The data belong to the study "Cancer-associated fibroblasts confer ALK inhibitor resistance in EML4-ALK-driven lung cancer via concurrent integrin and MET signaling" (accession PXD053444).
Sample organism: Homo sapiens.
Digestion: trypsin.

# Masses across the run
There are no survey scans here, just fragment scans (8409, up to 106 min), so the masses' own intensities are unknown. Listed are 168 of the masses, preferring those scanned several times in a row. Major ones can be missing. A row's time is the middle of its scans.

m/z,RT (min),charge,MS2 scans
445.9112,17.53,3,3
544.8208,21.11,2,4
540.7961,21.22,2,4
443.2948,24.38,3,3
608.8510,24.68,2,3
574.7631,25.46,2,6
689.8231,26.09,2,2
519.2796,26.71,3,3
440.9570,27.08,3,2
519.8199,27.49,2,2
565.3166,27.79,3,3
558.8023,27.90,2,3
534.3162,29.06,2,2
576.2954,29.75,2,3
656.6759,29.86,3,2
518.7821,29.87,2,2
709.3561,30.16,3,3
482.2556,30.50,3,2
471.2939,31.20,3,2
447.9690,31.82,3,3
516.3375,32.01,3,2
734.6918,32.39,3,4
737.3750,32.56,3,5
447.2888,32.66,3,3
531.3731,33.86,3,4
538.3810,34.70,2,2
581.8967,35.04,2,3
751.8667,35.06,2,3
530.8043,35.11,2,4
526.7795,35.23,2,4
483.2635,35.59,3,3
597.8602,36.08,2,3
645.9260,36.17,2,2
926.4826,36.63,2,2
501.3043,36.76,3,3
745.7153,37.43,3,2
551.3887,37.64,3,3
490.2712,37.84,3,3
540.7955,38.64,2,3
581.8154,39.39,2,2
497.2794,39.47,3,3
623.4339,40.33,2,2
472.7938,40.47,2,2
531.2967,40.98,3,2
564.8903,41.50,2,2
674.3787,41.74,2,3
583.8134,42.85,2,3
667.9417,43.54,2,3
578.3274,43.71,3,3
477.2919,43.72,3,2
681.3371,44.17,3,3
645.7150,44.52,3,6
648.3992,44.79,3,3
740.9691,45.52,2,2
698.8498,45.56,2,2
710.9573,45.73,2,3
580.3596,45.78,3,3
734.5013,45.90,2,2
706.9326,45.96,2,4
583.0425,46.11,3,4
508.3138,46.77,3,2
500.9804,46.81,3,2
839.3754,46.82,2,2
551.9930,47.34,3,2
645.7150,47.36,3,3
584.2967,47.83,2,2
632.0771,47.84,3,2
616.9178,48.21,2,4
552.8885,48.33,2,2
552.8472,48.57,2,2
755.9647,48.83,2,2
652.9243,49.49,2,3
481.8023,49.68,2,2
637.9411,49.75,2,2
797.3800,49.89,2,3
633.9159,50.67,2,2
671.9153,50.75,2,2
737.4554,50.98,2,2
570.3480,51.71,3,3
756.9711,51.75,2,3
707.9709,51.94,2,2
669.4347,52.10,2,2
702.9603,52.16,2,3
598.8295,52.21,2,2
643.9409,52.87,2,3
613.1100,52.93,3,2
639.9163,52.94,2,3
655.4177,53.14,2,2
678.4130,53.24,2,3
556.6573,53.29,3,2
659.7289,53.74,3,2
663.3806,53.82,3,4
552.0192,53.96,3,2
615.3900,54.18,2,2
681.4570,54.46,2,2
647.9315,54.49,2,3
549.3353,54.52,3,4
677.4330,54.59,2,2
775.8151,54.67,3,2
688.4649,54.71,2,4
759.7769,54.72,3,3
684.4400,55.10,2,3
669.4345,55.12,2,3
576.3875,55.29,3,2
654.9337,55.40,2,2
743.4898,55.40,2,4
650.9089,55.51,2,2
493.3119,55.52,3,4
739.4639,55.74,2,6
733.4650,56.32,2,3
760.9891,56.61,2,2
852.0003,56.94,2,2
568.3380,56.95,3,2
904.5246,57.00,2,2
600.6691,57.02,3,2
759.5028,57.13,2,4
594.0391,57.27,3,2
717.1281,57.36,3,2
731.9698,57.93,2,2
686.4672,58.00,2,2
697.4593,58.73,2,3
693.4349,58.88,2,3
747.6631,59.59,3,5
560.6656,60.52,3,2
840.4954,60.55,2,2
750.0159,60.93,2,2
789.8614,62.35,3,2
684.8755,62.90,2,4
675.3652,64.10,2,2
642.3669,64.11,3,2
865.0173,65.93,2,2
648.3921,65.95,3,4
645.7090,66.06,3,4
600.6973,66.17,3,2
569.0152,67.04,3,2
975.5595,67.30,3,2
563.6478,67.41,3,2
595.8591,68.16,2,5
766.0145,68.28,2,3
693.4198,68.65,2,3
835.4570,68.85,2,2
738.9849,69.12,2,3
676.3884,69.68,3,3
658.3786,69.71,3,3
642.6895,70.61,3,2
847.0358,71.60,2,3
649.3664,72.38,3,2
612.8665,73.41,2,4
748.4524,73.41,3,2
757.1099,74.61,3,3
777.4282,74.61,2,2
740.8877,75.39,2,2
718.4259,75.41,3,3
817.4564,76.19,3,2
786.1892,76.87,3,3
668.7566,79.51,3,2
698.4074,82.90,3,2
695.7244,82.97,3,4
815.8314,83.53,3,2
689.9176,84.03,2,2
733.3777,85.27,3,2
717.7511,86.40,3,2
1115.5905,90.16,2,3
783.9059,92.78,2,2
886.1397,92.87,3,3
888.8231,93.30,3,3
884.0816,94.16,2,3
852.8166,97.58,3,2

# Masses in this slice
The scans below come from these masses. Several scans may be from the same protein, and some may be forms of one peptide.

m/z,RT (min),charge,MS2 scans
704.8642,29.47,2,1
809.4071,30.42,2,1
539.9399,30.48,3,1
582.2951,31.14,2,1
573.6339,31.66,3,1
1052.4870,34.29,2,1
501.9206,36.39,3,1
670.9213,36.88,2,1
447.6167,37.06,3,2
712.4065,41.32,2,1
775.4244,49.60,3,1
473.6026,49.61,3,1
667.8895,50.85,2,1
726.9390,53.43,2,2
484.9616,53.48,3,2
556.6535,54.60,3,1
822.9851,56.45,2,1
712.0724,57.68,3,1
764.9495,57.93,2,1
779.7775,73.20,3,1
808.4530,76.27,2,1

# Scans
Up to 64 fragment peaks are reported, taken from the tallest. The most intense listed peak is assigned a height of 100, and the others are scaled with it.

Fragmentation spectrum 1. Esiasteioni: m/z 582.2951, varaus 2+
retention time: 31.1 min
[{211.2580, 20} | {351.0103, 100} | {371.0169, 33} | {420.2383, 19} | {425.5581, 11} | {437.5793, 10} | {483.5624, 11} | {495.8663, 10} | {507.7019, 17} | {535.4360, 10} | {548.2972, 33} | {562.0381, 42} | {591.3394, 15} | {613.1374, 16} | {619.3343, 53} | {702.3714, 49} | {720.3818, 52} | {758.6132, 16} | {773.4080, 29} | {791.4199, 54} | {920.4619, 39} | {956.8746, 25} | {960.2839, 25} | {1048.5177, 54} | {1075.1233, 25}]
Best candidate: [TMTpro]-DQATAEQP (near certain)
Source protein: Conserved oligomeric Golgi complex subunit 2 (COG2, Q14746)
Annotated peaks: 420.2383 (b(1)), 548.2972 (b(2)), 619.3343 (b(3)), 720.3818 (b(4)), 791.4199 (b(5)), 920.4619 (b(6)), 1048.5177 (b(7)), 702.3714 (b(4)-H2O), 773.4080 (b(5)-H2O), 591.3394 (a(3))

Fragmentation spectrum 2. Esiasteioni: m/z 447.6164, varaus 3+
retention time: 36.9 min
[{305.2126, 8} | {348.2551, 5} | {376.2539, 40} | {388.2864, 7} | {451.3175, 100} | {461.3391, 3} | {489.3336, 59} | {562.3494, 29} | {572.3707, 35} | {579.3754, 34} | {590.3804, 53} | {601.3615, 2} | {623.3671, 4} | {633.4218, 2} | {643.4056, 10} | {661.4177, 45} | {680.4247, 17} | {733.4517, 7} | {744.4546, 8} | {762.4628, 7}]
Best candidate: [TMTpro]-LATATGAK[TMTpro] (near certain)
Source protein: WD repeat-containing protein 11 (WDR11, Q9BZH6)
Annotated peaks: 451.3175 (y(1)), 579.3754 (y(3)), 680.4247 (y(4)), 489.3336 (b(2)), 590.3804 (b(3)), 661.4177 (b(4)), 762.4628 (b(5)), 562.3494 (y(3)-NH3), 733.4517 (y(5)-H2O), 572.3707 (b(3)-H2O), 643.4056 (b(4)-H2O), 744.4546 (b(5)-H2O), 461.3391 (a(2)), 633.4218 (a(4)), 305.2126 (cleaved tag)

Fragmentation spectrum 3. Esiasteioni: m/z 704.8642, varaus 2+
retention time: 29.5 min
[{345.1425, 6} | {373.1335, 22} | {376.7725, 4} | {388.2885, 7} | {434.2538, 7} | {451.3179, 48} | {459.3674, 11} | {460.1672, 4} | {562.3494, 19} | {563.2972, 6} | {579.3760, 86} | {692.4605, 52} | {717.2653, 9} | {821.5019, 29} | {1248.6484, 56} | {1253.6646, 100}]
Best candidate: NEESQEIQK[TMTpro] (near certain)
Source protein: Rho-associated protein kinase 2 (ROCK2, O75116)
Annotated peaks: 451.3179 (y(1)), 579.3760 (y(2)), 692.4605 (y(3)), 821.5019 (y(4)), 373.1335 (b(3)), 460.1672 (b(4)), 717.2653 (b(6)), 562.3494 (y(2)-NH3), 345.1425 (a(3))

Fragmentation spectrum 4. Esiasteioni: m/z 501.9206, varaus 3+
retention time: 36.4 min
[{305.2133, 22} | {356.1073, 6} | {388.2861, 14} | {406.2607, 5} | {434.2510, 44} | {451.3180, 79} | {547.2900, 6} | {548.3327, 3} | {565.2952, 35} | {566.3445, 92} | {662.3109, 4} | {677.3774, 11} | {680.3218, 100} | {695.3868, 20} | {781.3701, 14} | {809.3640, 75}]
Best candidate: [TMTpro]-EMDEEDK[TMTpro] (near certain)
Source protein: Translation machinery-associated protein 7 (TMA7, Q9Y2S6)
Annotated peaks: 451.3180 (y(1)), 566.3445 (y(2)), 695.3868 (y(3)), 434.2510 (b(1)), 565.2952 (b(2)), 680.3218 (b(3)), 809.3640 (b(4)), 548.3327 (y(2)-H2O), 677.3774 (y(3)-H2O), 547.2900 (b(2)-H2O), 662.3109 (b(3)-H2O), 406.2607 (a(1)), 781.3701 (a(4)), 305.2133 (cleaved tag)

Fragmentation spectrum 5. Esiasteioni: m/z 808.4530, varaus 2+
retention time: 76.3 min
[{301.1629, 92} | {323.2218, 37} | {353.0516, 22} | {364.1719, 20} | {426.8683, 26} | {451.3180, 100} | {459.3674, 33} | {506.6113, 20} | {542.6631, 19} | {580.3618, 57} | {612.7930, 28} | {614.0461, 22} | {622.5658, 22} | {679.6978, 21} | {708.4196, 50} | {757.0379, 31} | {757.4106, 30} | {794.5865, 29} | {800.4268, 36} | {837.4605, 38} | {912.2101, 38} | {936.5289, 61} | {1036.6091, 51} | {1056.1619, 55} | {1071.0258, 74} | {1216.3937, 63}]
Best candidate: unassigned

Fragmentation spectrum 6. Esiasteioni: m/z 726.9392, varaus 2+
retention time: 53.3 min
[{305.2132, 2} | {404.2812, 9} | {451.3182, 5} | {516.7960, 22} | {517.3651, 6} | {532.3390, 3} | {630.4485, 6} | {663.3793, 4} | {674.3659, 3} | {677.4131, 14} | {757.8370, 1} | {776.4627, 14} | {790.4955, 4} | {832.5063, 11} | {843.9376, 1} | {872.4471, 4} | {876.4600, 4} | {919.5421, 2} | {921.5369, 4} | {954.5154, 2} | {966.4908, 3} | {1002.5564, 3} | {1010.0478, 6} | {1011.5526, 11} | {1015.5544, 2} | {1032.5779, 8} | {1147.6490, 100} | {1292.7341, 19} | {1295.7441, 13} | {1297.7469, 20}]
Best candidate: [TMTpro]-GGIMLPEK[TMTpro] (near certain)
Source protein: 10 kDa heat shock protein, mitochondrial (HSPE1, P61604)
Annotated peaks: 451.3182 (y(1)), 677.4131 (y(3)), 790.4955 (y(4)), 921.5369 (y(5)), 532.3390 (b(3)), 663.3793 (b(4)), 776.4627 (b(5)), 1002.5564 (b(7)), 305.2132 (cleaved tag)

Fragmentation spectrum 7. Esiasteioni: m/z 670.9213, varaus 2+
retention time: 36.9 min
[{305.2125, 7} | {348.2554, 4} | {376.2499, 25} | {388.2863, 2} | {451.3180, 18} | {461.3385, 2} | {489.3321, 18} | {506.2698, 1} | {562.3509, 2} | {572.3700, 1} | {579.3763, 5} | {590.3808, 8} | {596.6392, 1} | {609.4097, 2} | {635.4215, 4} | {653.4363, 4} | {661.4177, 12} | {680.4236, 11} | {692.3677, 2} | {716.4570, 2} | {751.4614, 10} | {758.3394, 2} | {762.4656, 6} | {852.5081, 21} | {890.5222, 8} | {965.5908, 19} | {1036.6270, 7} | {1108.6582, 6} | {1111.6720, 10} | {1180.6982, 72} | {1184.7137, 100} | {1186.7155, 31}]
Best candidate: [TMTpro]-ALTATGAK[TMTpro] (toss-up); else [TMTpro]-LATATGAK[TMTpro] (long shot)
The order of two neighbouring residues is in doubt.
Annotated peaks, assuming the first: 451.3180 (y(1)), 579.3763 (y(3)), 680.4236 (y(4)), 751.4614 (y(5)), 852.5081 (y(6)), 965.5908 (y(7)), 376.2499 (b(1)), 489.3321 (b(2)), 590.3808 (b(3)), 661.4177 (b(4)), 762.4656 (b(5)), 890.5222 (b(7)), 562.3509 (y(3)-NH3), 572.3700 (b(3)-H2O), 348.2554 (a(1)), 461.3385 (a(2)), 305.2125 (cleaved tag)

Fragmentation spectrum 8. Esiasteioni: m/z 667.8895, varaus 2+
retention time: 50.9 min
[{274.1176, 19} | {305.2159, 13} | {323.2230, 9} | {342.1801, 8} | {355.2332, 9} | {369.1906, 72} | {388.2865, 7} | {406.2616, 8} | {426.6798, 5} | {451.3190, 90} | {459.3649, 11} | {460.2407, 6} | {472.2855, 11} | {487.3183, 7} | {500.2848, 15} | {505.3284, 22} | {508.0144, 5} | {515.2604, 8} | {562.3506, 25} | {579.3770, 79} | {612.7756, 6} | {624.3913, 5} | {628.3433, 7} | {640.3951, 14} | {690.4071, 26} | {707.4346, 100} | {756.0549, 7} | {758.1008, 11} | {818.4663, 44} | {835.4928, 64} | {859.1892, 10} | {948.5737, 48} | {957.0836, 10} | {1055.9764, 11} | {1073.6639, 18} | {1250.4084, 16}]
Best candidate: WSLLQQQK[TMTpro] (near certain)
Source protein: Keratin, type II cytoskeletal 8 (KRT8, P05787) (or a close relative)
Annotated peaks: 451.3190 (y(1)), 579.3770 (y(2)), 707.4346 (y(3)), 835.4928 (y(4)), 948.5737 (y(5)), 274.1176 (b(2)), 500.2848 (b(4)), 628.3433 (b(5)), 562.3506 (y(2)-NH3), 690.4071 (y(3)-NH3), 818.4663 (y(4)-NH3), 369.1906 (b(3)-H2O), 355.2332 (int(LLQ)), 305.2159 (cleaved tag)

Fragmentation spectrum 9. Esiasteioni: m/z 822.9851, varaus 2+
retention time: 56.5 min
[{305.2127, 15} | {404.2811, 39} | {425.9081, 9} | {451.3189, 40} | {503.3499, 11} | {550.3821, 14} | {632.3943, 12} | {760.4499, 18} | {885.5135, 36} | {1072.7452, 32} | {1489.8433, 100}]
Best candidate: [TMTpro]-VVEQGMFVK[TMTpro] (near certain)
Source protein: Ubiquitin carboxyl-terminal hydrolase 15 (USP15, Q9Y4E8)
Annotated peaks: 451.3189 (y(1)), 550.3821 (y(2)), 885.5135 (y(5)), 404.2811 (b(1)), 503.3499 (b(2)), 632.3943 (b(3)), 760.4499 (b(4)), 305.2127 (cleaved tag)

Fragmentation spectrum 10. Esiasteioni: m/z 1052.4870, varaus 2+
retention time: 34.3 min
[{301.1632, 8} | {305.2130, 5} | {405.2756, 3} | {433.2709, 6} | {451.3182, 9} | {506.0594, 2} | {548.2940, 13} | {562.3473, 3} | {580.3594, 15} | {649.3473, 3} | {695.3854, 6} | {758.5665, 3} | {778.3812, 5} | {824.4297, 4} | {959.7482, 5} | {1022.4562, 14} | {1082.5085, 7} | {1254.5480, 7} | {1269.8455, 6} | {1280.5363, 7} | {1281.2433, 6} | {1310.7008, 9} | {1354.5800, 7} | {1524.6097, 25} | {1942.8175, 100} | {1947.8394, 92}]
Best candidate: [TMTpro]-QDTEEDEEEDEK[TMTpro] (near certain)
Source protein: Nuclear migration protein nudC (NUDC, Q9Y266)
Annotated peaks: 451.3182 (y(1)), 580.3594 (y(2)), 695.3854 (y(3)), 824.4297 (y(4)), 1082.5085 (y(6)), 433.2709 (b(1)), 548.2940 (b(2)), 649.3473 (b(3)), 778.3812 (b(4)), 1022.4562 (b(6)), 1280.5363 (b(8)), 1524.6097 (b(10)), 562.3473 (y(2)-H2O), 405.2756 (a(1)), 305.2130 (cleaved tag)

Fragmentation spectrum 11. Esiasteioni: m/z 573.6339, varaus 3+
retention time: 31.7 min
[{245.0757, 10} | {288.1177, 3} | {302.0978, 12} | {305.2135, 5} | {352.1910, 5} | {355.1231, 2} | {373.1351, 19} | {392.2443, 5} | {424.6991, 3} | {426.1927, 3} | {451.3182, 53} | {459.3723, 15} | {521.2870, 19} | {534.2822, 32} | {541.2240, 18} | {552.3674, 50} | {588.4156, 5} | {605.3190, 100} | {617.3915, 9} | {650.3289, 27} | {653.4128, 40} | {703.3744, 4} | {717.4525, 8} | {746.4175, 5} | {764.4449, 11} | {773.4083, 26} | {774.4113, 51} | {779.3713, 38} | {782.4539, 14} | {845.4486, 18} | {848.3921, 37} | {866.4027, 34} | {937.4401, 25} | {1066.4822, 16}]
Best candidate: [TMTpro]-SEEESAETTK[TMTpro] (near certain)
Source protein: ATP-dependent RNA helicase DDX18 (DDX18, Q9NVP1)
Annotated peaks: 451.3182 (y(1)), 552.3674 (y(2)), 653.4128 (y(3)), 782.4539 (y(4)), 392.2443 (b(1)), 521.2870 (b(2)), 650.3289 (b(3)), 779.3713 (b(4)), 866.4027 (b(5)), 937.4401 (b(6)), 1066.4822 (b(7)), 764.4449 (y(4)-H2O), 848.3921 (b(5)-H2O), 288.1177 (int(ESA)), 305.2135 (cleaved tag)

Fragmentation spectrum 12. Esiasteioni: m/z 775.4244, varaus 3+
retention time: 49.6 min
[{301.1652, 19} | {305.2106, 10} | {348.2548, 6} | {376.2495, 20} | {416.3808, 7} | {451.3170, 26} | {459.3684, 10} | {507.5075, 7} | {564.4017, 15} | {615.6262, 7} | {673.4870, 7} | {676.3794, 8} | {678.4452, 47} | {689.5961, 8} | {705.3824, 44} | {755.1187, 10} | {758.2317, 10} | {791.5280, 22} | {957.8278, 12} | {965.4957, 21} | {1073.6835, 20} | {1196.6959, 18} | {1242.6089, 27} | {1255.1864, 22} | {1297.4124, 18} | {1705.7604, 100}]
Best candidate: [TMTpro]-AQSNPYYNGPHLNLK[TMTpro] (near certain)
Source protein: LIM domain only protein 7 (LMO7, Q8WWI1)
Annotated peaks: 451.3170 (y(1)), 564.4017 (y(2)), 678.4452 (y(3)), 791.5280 (y(4)), 1196.6959 (y(8)), 376.2495 (b(1)), 705.3824 (b(4)), 965.4957 (b(6)), 1242.6089 (b(8)), 348.2548 (a(1)), 305.2106 (cleaved tag)

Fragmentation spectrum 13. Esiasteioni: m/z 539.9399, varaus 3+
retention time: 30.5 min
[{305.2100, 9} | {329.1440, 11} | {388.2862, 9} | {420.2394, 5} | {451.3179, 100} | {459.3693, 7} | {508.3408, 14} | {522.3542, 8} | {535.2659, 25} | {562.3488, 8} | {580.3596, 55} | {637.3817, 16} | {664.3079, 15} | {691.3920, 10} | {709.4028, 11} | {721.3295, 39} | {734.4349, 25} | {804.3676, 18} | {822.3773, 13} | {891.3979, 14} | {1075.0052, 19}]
Best candidate: [TMTpro]-DDEGTSEEK[TMTpro] (near certain)
Source protein: Tyrosine-protein kinase JAK1 (JAK1, P23458)
Annotated peaks: 451.3179 (y(1)), 580.3596 (y(2)), 709.4028 (y(3)), 420.2394 (b(1)), 535.2659 (b(2)), 664.3079 (b(3)), 721.3295 (b(4)), 822.3773 (b(5)), 562.3488 (y(2)-H2O), 691.3920 (y(3)-H2O), 804.3676 (b(5)-H2O), 891.3979 (b(6)-H2O)

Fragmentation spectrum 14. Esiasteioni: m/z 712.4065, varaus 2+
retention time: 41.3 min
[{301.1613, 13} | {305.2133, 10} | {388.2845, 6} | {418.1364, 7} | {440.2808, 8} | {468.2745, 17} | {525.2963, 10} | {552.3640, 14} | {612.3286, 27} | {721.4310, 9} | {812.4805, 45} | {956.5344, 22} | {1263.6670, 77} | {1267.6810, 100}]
Best candidate: [TMTpro]-YGSPYTK[TMTpro] (near certain)
Source protein: Growth arrest-specific protein 6 (GAS6, Q14393)
Annotated peaks: 552.3640 (y(2)), 812.4805 (y(4)), 956.5344 (y(6)), 468.2745 (b(1)), 525.2963 (b(2)), 612.3286 (b(3)), 440.2808 (a(1)), 305.2133 (cleaved tag)

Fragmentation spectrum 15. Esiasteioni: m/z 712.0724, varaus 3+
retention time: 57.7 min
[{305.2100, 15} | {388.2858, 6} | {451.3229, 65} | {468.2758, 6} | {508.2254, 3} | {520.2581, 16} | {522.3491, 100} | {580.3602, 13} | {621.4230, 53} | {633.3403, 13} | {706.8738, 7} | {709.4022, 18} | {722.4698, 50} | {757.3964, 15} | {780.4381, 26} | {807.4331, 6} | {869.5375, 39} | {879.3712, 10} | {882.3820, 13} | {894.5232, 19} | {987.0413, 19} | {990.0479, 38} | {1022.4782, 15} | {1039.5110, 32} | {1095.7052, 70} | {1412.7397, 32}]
Best candidate: [TMTpro]-YNREGDLLFTVAK[TMTpro] (near certain)
Source protein: Eukaryotic translation initiation factor 3 subunit I (EIF3I, Q13347)
Annotated peaks: 451.3229 (y(1)), 522.3491 (y(2)), 621.4230 (y(3)), 722.4698 (y(4)), 869.5375 (y(5)), 1095.7052 (y(7)), 468.2758 (b(1)), 1039.5110 (b(6)), 520.2581 (b(6)++), 633.3403 (b(8)++), 1412.7397 (b(9)), 706.8738 (b(9)++), 757.3964 (b(10)++), 1022.4782 (b(6)-NH3)

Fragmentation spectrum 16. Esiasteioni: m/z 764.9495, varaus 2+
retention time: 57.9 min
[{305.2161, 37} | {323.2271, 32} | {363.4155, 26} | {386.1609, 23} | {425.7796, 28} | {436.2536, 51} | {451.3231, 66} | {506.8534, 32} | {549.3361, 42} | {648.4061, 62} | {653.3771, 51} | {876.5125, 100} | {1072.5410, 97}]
Best candidate: [TMTpro]-MLVLDSDK[TMTpro] (near certain)
Source protein: Mitogen-activated protein kinase 14 (MAPK14, Q16539)
Annotated peaks: 451.3231 (y(1)), 653.3771 (y(3)), 436.2536 (b(1)), 549.3361 (b(2)), 648.4061 (b(3)), 876.5125 (b(5)), 305.2161 (cleaved tag)

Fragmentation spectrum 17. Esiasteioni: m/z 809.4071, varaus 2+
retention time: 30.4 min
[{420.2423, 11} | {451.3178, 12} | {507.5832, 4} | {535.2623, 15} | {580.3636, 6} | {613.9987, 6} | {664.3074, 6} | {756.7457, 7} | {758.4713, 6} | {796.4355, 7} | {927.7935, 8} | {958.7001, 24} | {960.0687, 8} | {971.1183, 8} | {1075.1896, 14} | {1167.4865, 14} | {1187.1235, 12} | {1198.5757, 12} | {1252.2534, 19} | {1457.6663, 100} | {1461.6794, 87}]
The same neutral mass as scan 13, at another charge and at about the same time. Shared peaks include that scan's b(1), b(2), b(3), y(1) and y(2).
Best candidate: [TMTpro]-DDEGTSEEK[TMTpro] (near certain)
Source protein: Tyrosine-protein kinase JAK1 (JAK1, P23458)
Annotated peaks: 451.3178 (y(1)), 580.3636 (y(2)), 796.4355 (y(4)), 1198.5757 (y(8)), 420.2423 (b(1)), 535.2623 (b(2)), 664.3074 (b(3)), 1167.4865 (b(8))

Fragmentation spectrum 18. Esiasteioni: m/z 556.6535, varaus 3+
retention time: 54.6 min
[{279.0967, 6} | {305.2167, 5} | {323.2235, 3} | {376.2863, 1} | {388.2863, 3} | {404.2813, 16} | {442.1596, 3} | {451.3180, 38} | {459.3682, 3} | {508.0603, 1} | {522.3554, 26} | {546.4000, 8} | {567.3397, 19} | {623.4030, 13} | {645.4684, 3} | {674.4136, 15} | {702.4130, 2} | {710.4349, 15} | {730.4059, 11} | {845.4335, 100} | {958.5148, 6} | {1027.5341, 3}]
Best candidate: [TMTpro]-VYYDISTAK[TMTpro] (near certain)
Source protein: Rho-associated protein kinase 2 (ROCK2, O75116)
Annotated peaks: 451.3180 (y(1)), 522.3554 (y(2)), 623.4030 (y(3)), 710.4349 (y(4)), 404.2813 (b(1)), 567.3397 (b(2)), 730.4059 (b(3)), 845.4335 (b(4)), 958.5148 (b(5)), 1027.5341 (b(6)-H2O), 376.2863 (a(1)), 702.4130 (a(3)), 279.0967 (int(YD)), 442.1596 (int(YYD))

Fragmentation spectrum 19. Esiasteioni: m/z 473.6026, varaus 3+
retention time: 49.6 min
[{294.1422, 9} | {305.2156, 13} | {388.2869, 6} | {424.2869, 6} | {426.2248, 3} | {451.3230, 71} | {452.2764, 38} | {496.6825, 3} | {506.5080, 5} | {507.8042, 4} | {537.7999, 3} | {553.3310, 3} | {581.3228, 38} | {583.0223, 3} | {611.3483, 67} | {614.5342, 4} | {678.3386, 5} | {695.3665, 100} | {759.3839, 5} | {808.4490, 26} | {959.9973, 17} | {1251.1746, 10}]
Best candidate: unidentified

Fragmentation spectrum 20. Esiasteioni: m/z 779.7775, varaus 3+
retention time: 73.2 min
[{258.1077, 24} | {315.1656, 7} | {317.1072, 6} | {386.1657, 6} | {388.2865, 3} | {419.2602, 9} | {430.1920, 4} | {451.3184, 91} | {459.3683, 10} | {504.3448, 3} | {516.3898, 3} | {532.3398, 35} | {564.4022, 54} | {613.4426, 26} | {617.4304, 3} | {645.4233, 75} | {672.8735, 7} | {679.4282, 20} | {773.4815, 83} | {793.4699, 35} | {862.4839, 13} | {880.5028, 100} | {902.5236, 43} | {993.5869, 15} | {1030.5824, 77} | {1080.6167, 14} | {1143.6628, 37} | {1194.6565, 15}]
Best candidate: [TMTpro]-NLLQEQLNSLSNDIK[TMTpro] (near certain)
Source protein: WD repeat-containing protein 11 (WDR11, Q9BZH6)
Annotated peaks: 451.3184 (y(1)), 564.4022 (y(2)), 679.4282 (y(3)), 793.4699 (y(4)), 880.5028 (y(5)), 993.5869 (y(6)), 1080.6167 (y(7)), 1194.6565 (y(8)), 419.2602 (b(1)), 532.3398 (b(2)), 645.4233 (b(3)), 773.4815 (b(4)), 902.5236 (b(5)), 1030.5824 (b(6)), 1143.6628 (b(7)), 504.3448 (a(2)), 617.4304 (a(3)), 258.1077 (int(QE)), 315.1656 (int(LNS)), 317.1072 (int(SND)), 386.1657 (int(QEQ)), 430.1920 (int(LSND))

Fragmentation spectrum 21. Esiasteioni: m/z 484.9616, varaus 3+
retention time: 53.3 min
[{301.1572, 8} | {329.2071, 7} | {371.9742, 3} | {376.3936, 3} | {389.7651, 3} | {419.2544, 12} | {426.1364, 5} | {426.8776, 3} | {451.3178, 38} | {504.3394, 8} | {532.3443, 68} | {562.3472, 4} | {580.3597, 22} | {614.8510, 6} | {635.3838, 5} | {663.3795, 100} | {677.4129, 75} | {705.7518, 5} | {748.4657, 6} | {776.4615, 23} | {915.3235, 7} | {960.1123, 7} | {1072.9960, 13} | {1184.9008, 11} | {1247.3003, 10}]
The same neutral mass as scan 6, in a different charge state and at about the same time. Shared peaks include that scan's b(3), b(4), b(5), y(1) and y(3).
Best candidate: [TMTpro]-GGIMLPEK[TMTpro] (near certain)
Source protein: 10 kDa heat shock protein, mitochondrial (HSPE1, P61604)
Annotated peaks: 451.3178 (y(1)), 580.3597 (y(2)), 677.4129 (y(3)), 419.2544 (b(2)), 532.3443 (b(3)), 663.3795 (b(4)), 776.4615 (b(5)), 562.3472 (y(2)-H2O), 504.3394 (a(3)), 635.3838 (a(4)), 748.4657 (a(5))

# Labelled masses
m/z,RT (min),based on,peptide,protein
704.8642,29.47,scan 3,NEESQEIQK[TMTpro],ROCK2
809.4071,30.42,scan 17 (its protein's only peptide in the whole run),[TMTpro]-DDEGTSEEK[TMTpro],JAK1 (rests on one peptide)
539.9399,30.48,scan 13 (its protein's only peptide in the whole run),[TMTpro]-DDEGTSEEK[TMTpro],JAK1 (rests on one peptide)
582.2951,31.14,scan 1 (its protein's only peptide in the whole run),[TMTpro]-DQATAEQP,COG2 (rests on one peptide)
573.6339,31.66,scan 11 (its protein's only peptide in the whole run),[TMTpro]-SEEESAETTK[TMTpro],DDX18 (rests on one peptide)
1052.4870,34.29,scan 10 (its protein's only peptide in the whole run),[TMTpro]-QDTEEDEEEDEK[TMTpro],NUDC (rests on one peptide)
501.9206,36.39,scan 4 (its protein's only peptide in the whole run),[TMTpro]-EMDEEDK[TMTpro],TMA7 (rests on one peptide)
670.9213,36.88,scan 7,[TMTpro]-ALTATGAK[TMTpro] (only a guess),-
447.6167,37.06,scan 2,[TMTpro]-LATATGAK[TMTpro],WDR11
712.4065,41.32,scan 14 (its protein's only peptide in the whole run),[TMTpro]-YGSPYTK[TMTpro],GAS6 (rests on one peptide)
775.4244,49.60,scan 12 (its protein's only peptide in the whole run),[TMTpro]-AQSNPYYNGPHLNLK[TMTpro],LMO7 (rests on one peptide)
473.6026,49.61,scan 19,unassigned,-
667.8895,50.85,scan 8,WSLLQQQK[TMTpro],KRT8 (or a close relative)
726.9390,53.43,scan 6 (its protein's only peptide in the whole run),[TMTpro]-GGIMLPEK[TMTpro],HSPE1 (rests on one peptide)
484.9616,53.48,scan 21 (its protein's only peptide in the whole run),[TMTpro]-GGIMLPEK[TMTpro],HSPE1 (rests on one peptide)
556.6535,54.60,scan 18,[TMTpro]-VYYDISTAK[TMTpro],ROCK2
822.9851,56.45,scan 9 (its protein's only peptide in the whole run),[TMTpro]-VVEQGMFVK[TMTpro],USP15 (rests on one peptide)
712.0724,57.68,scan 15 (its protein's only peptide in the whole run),[TMTpro]-YNREGDLLFTVAK[TMTpro],EIF3I (rests on one peptide)
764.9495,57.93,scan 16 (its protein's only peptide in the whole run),[TMTpro]-MLVLDSDK[TMTpro],MAPK14 (rests on one peptide)
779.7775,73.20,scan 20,[TMTpro]-NLLQEQLNSLSNDIK[TMTpro],WDR11
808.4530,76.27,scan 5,unassigned,-

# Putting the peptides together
- Scans 2 and 20: 2 peptides of WD repeat-containing protein 11 (WDR11, Q9BZH6). These scans cover residues 215-222 and 885-899 of its 1224 residues.
- Scans 3 and 18: 2 peptides of Rho-associated protein kinase 2 (ROCK2, O75116). These scans cover residues 439-447 and 1317-1325 of its 1388 residues.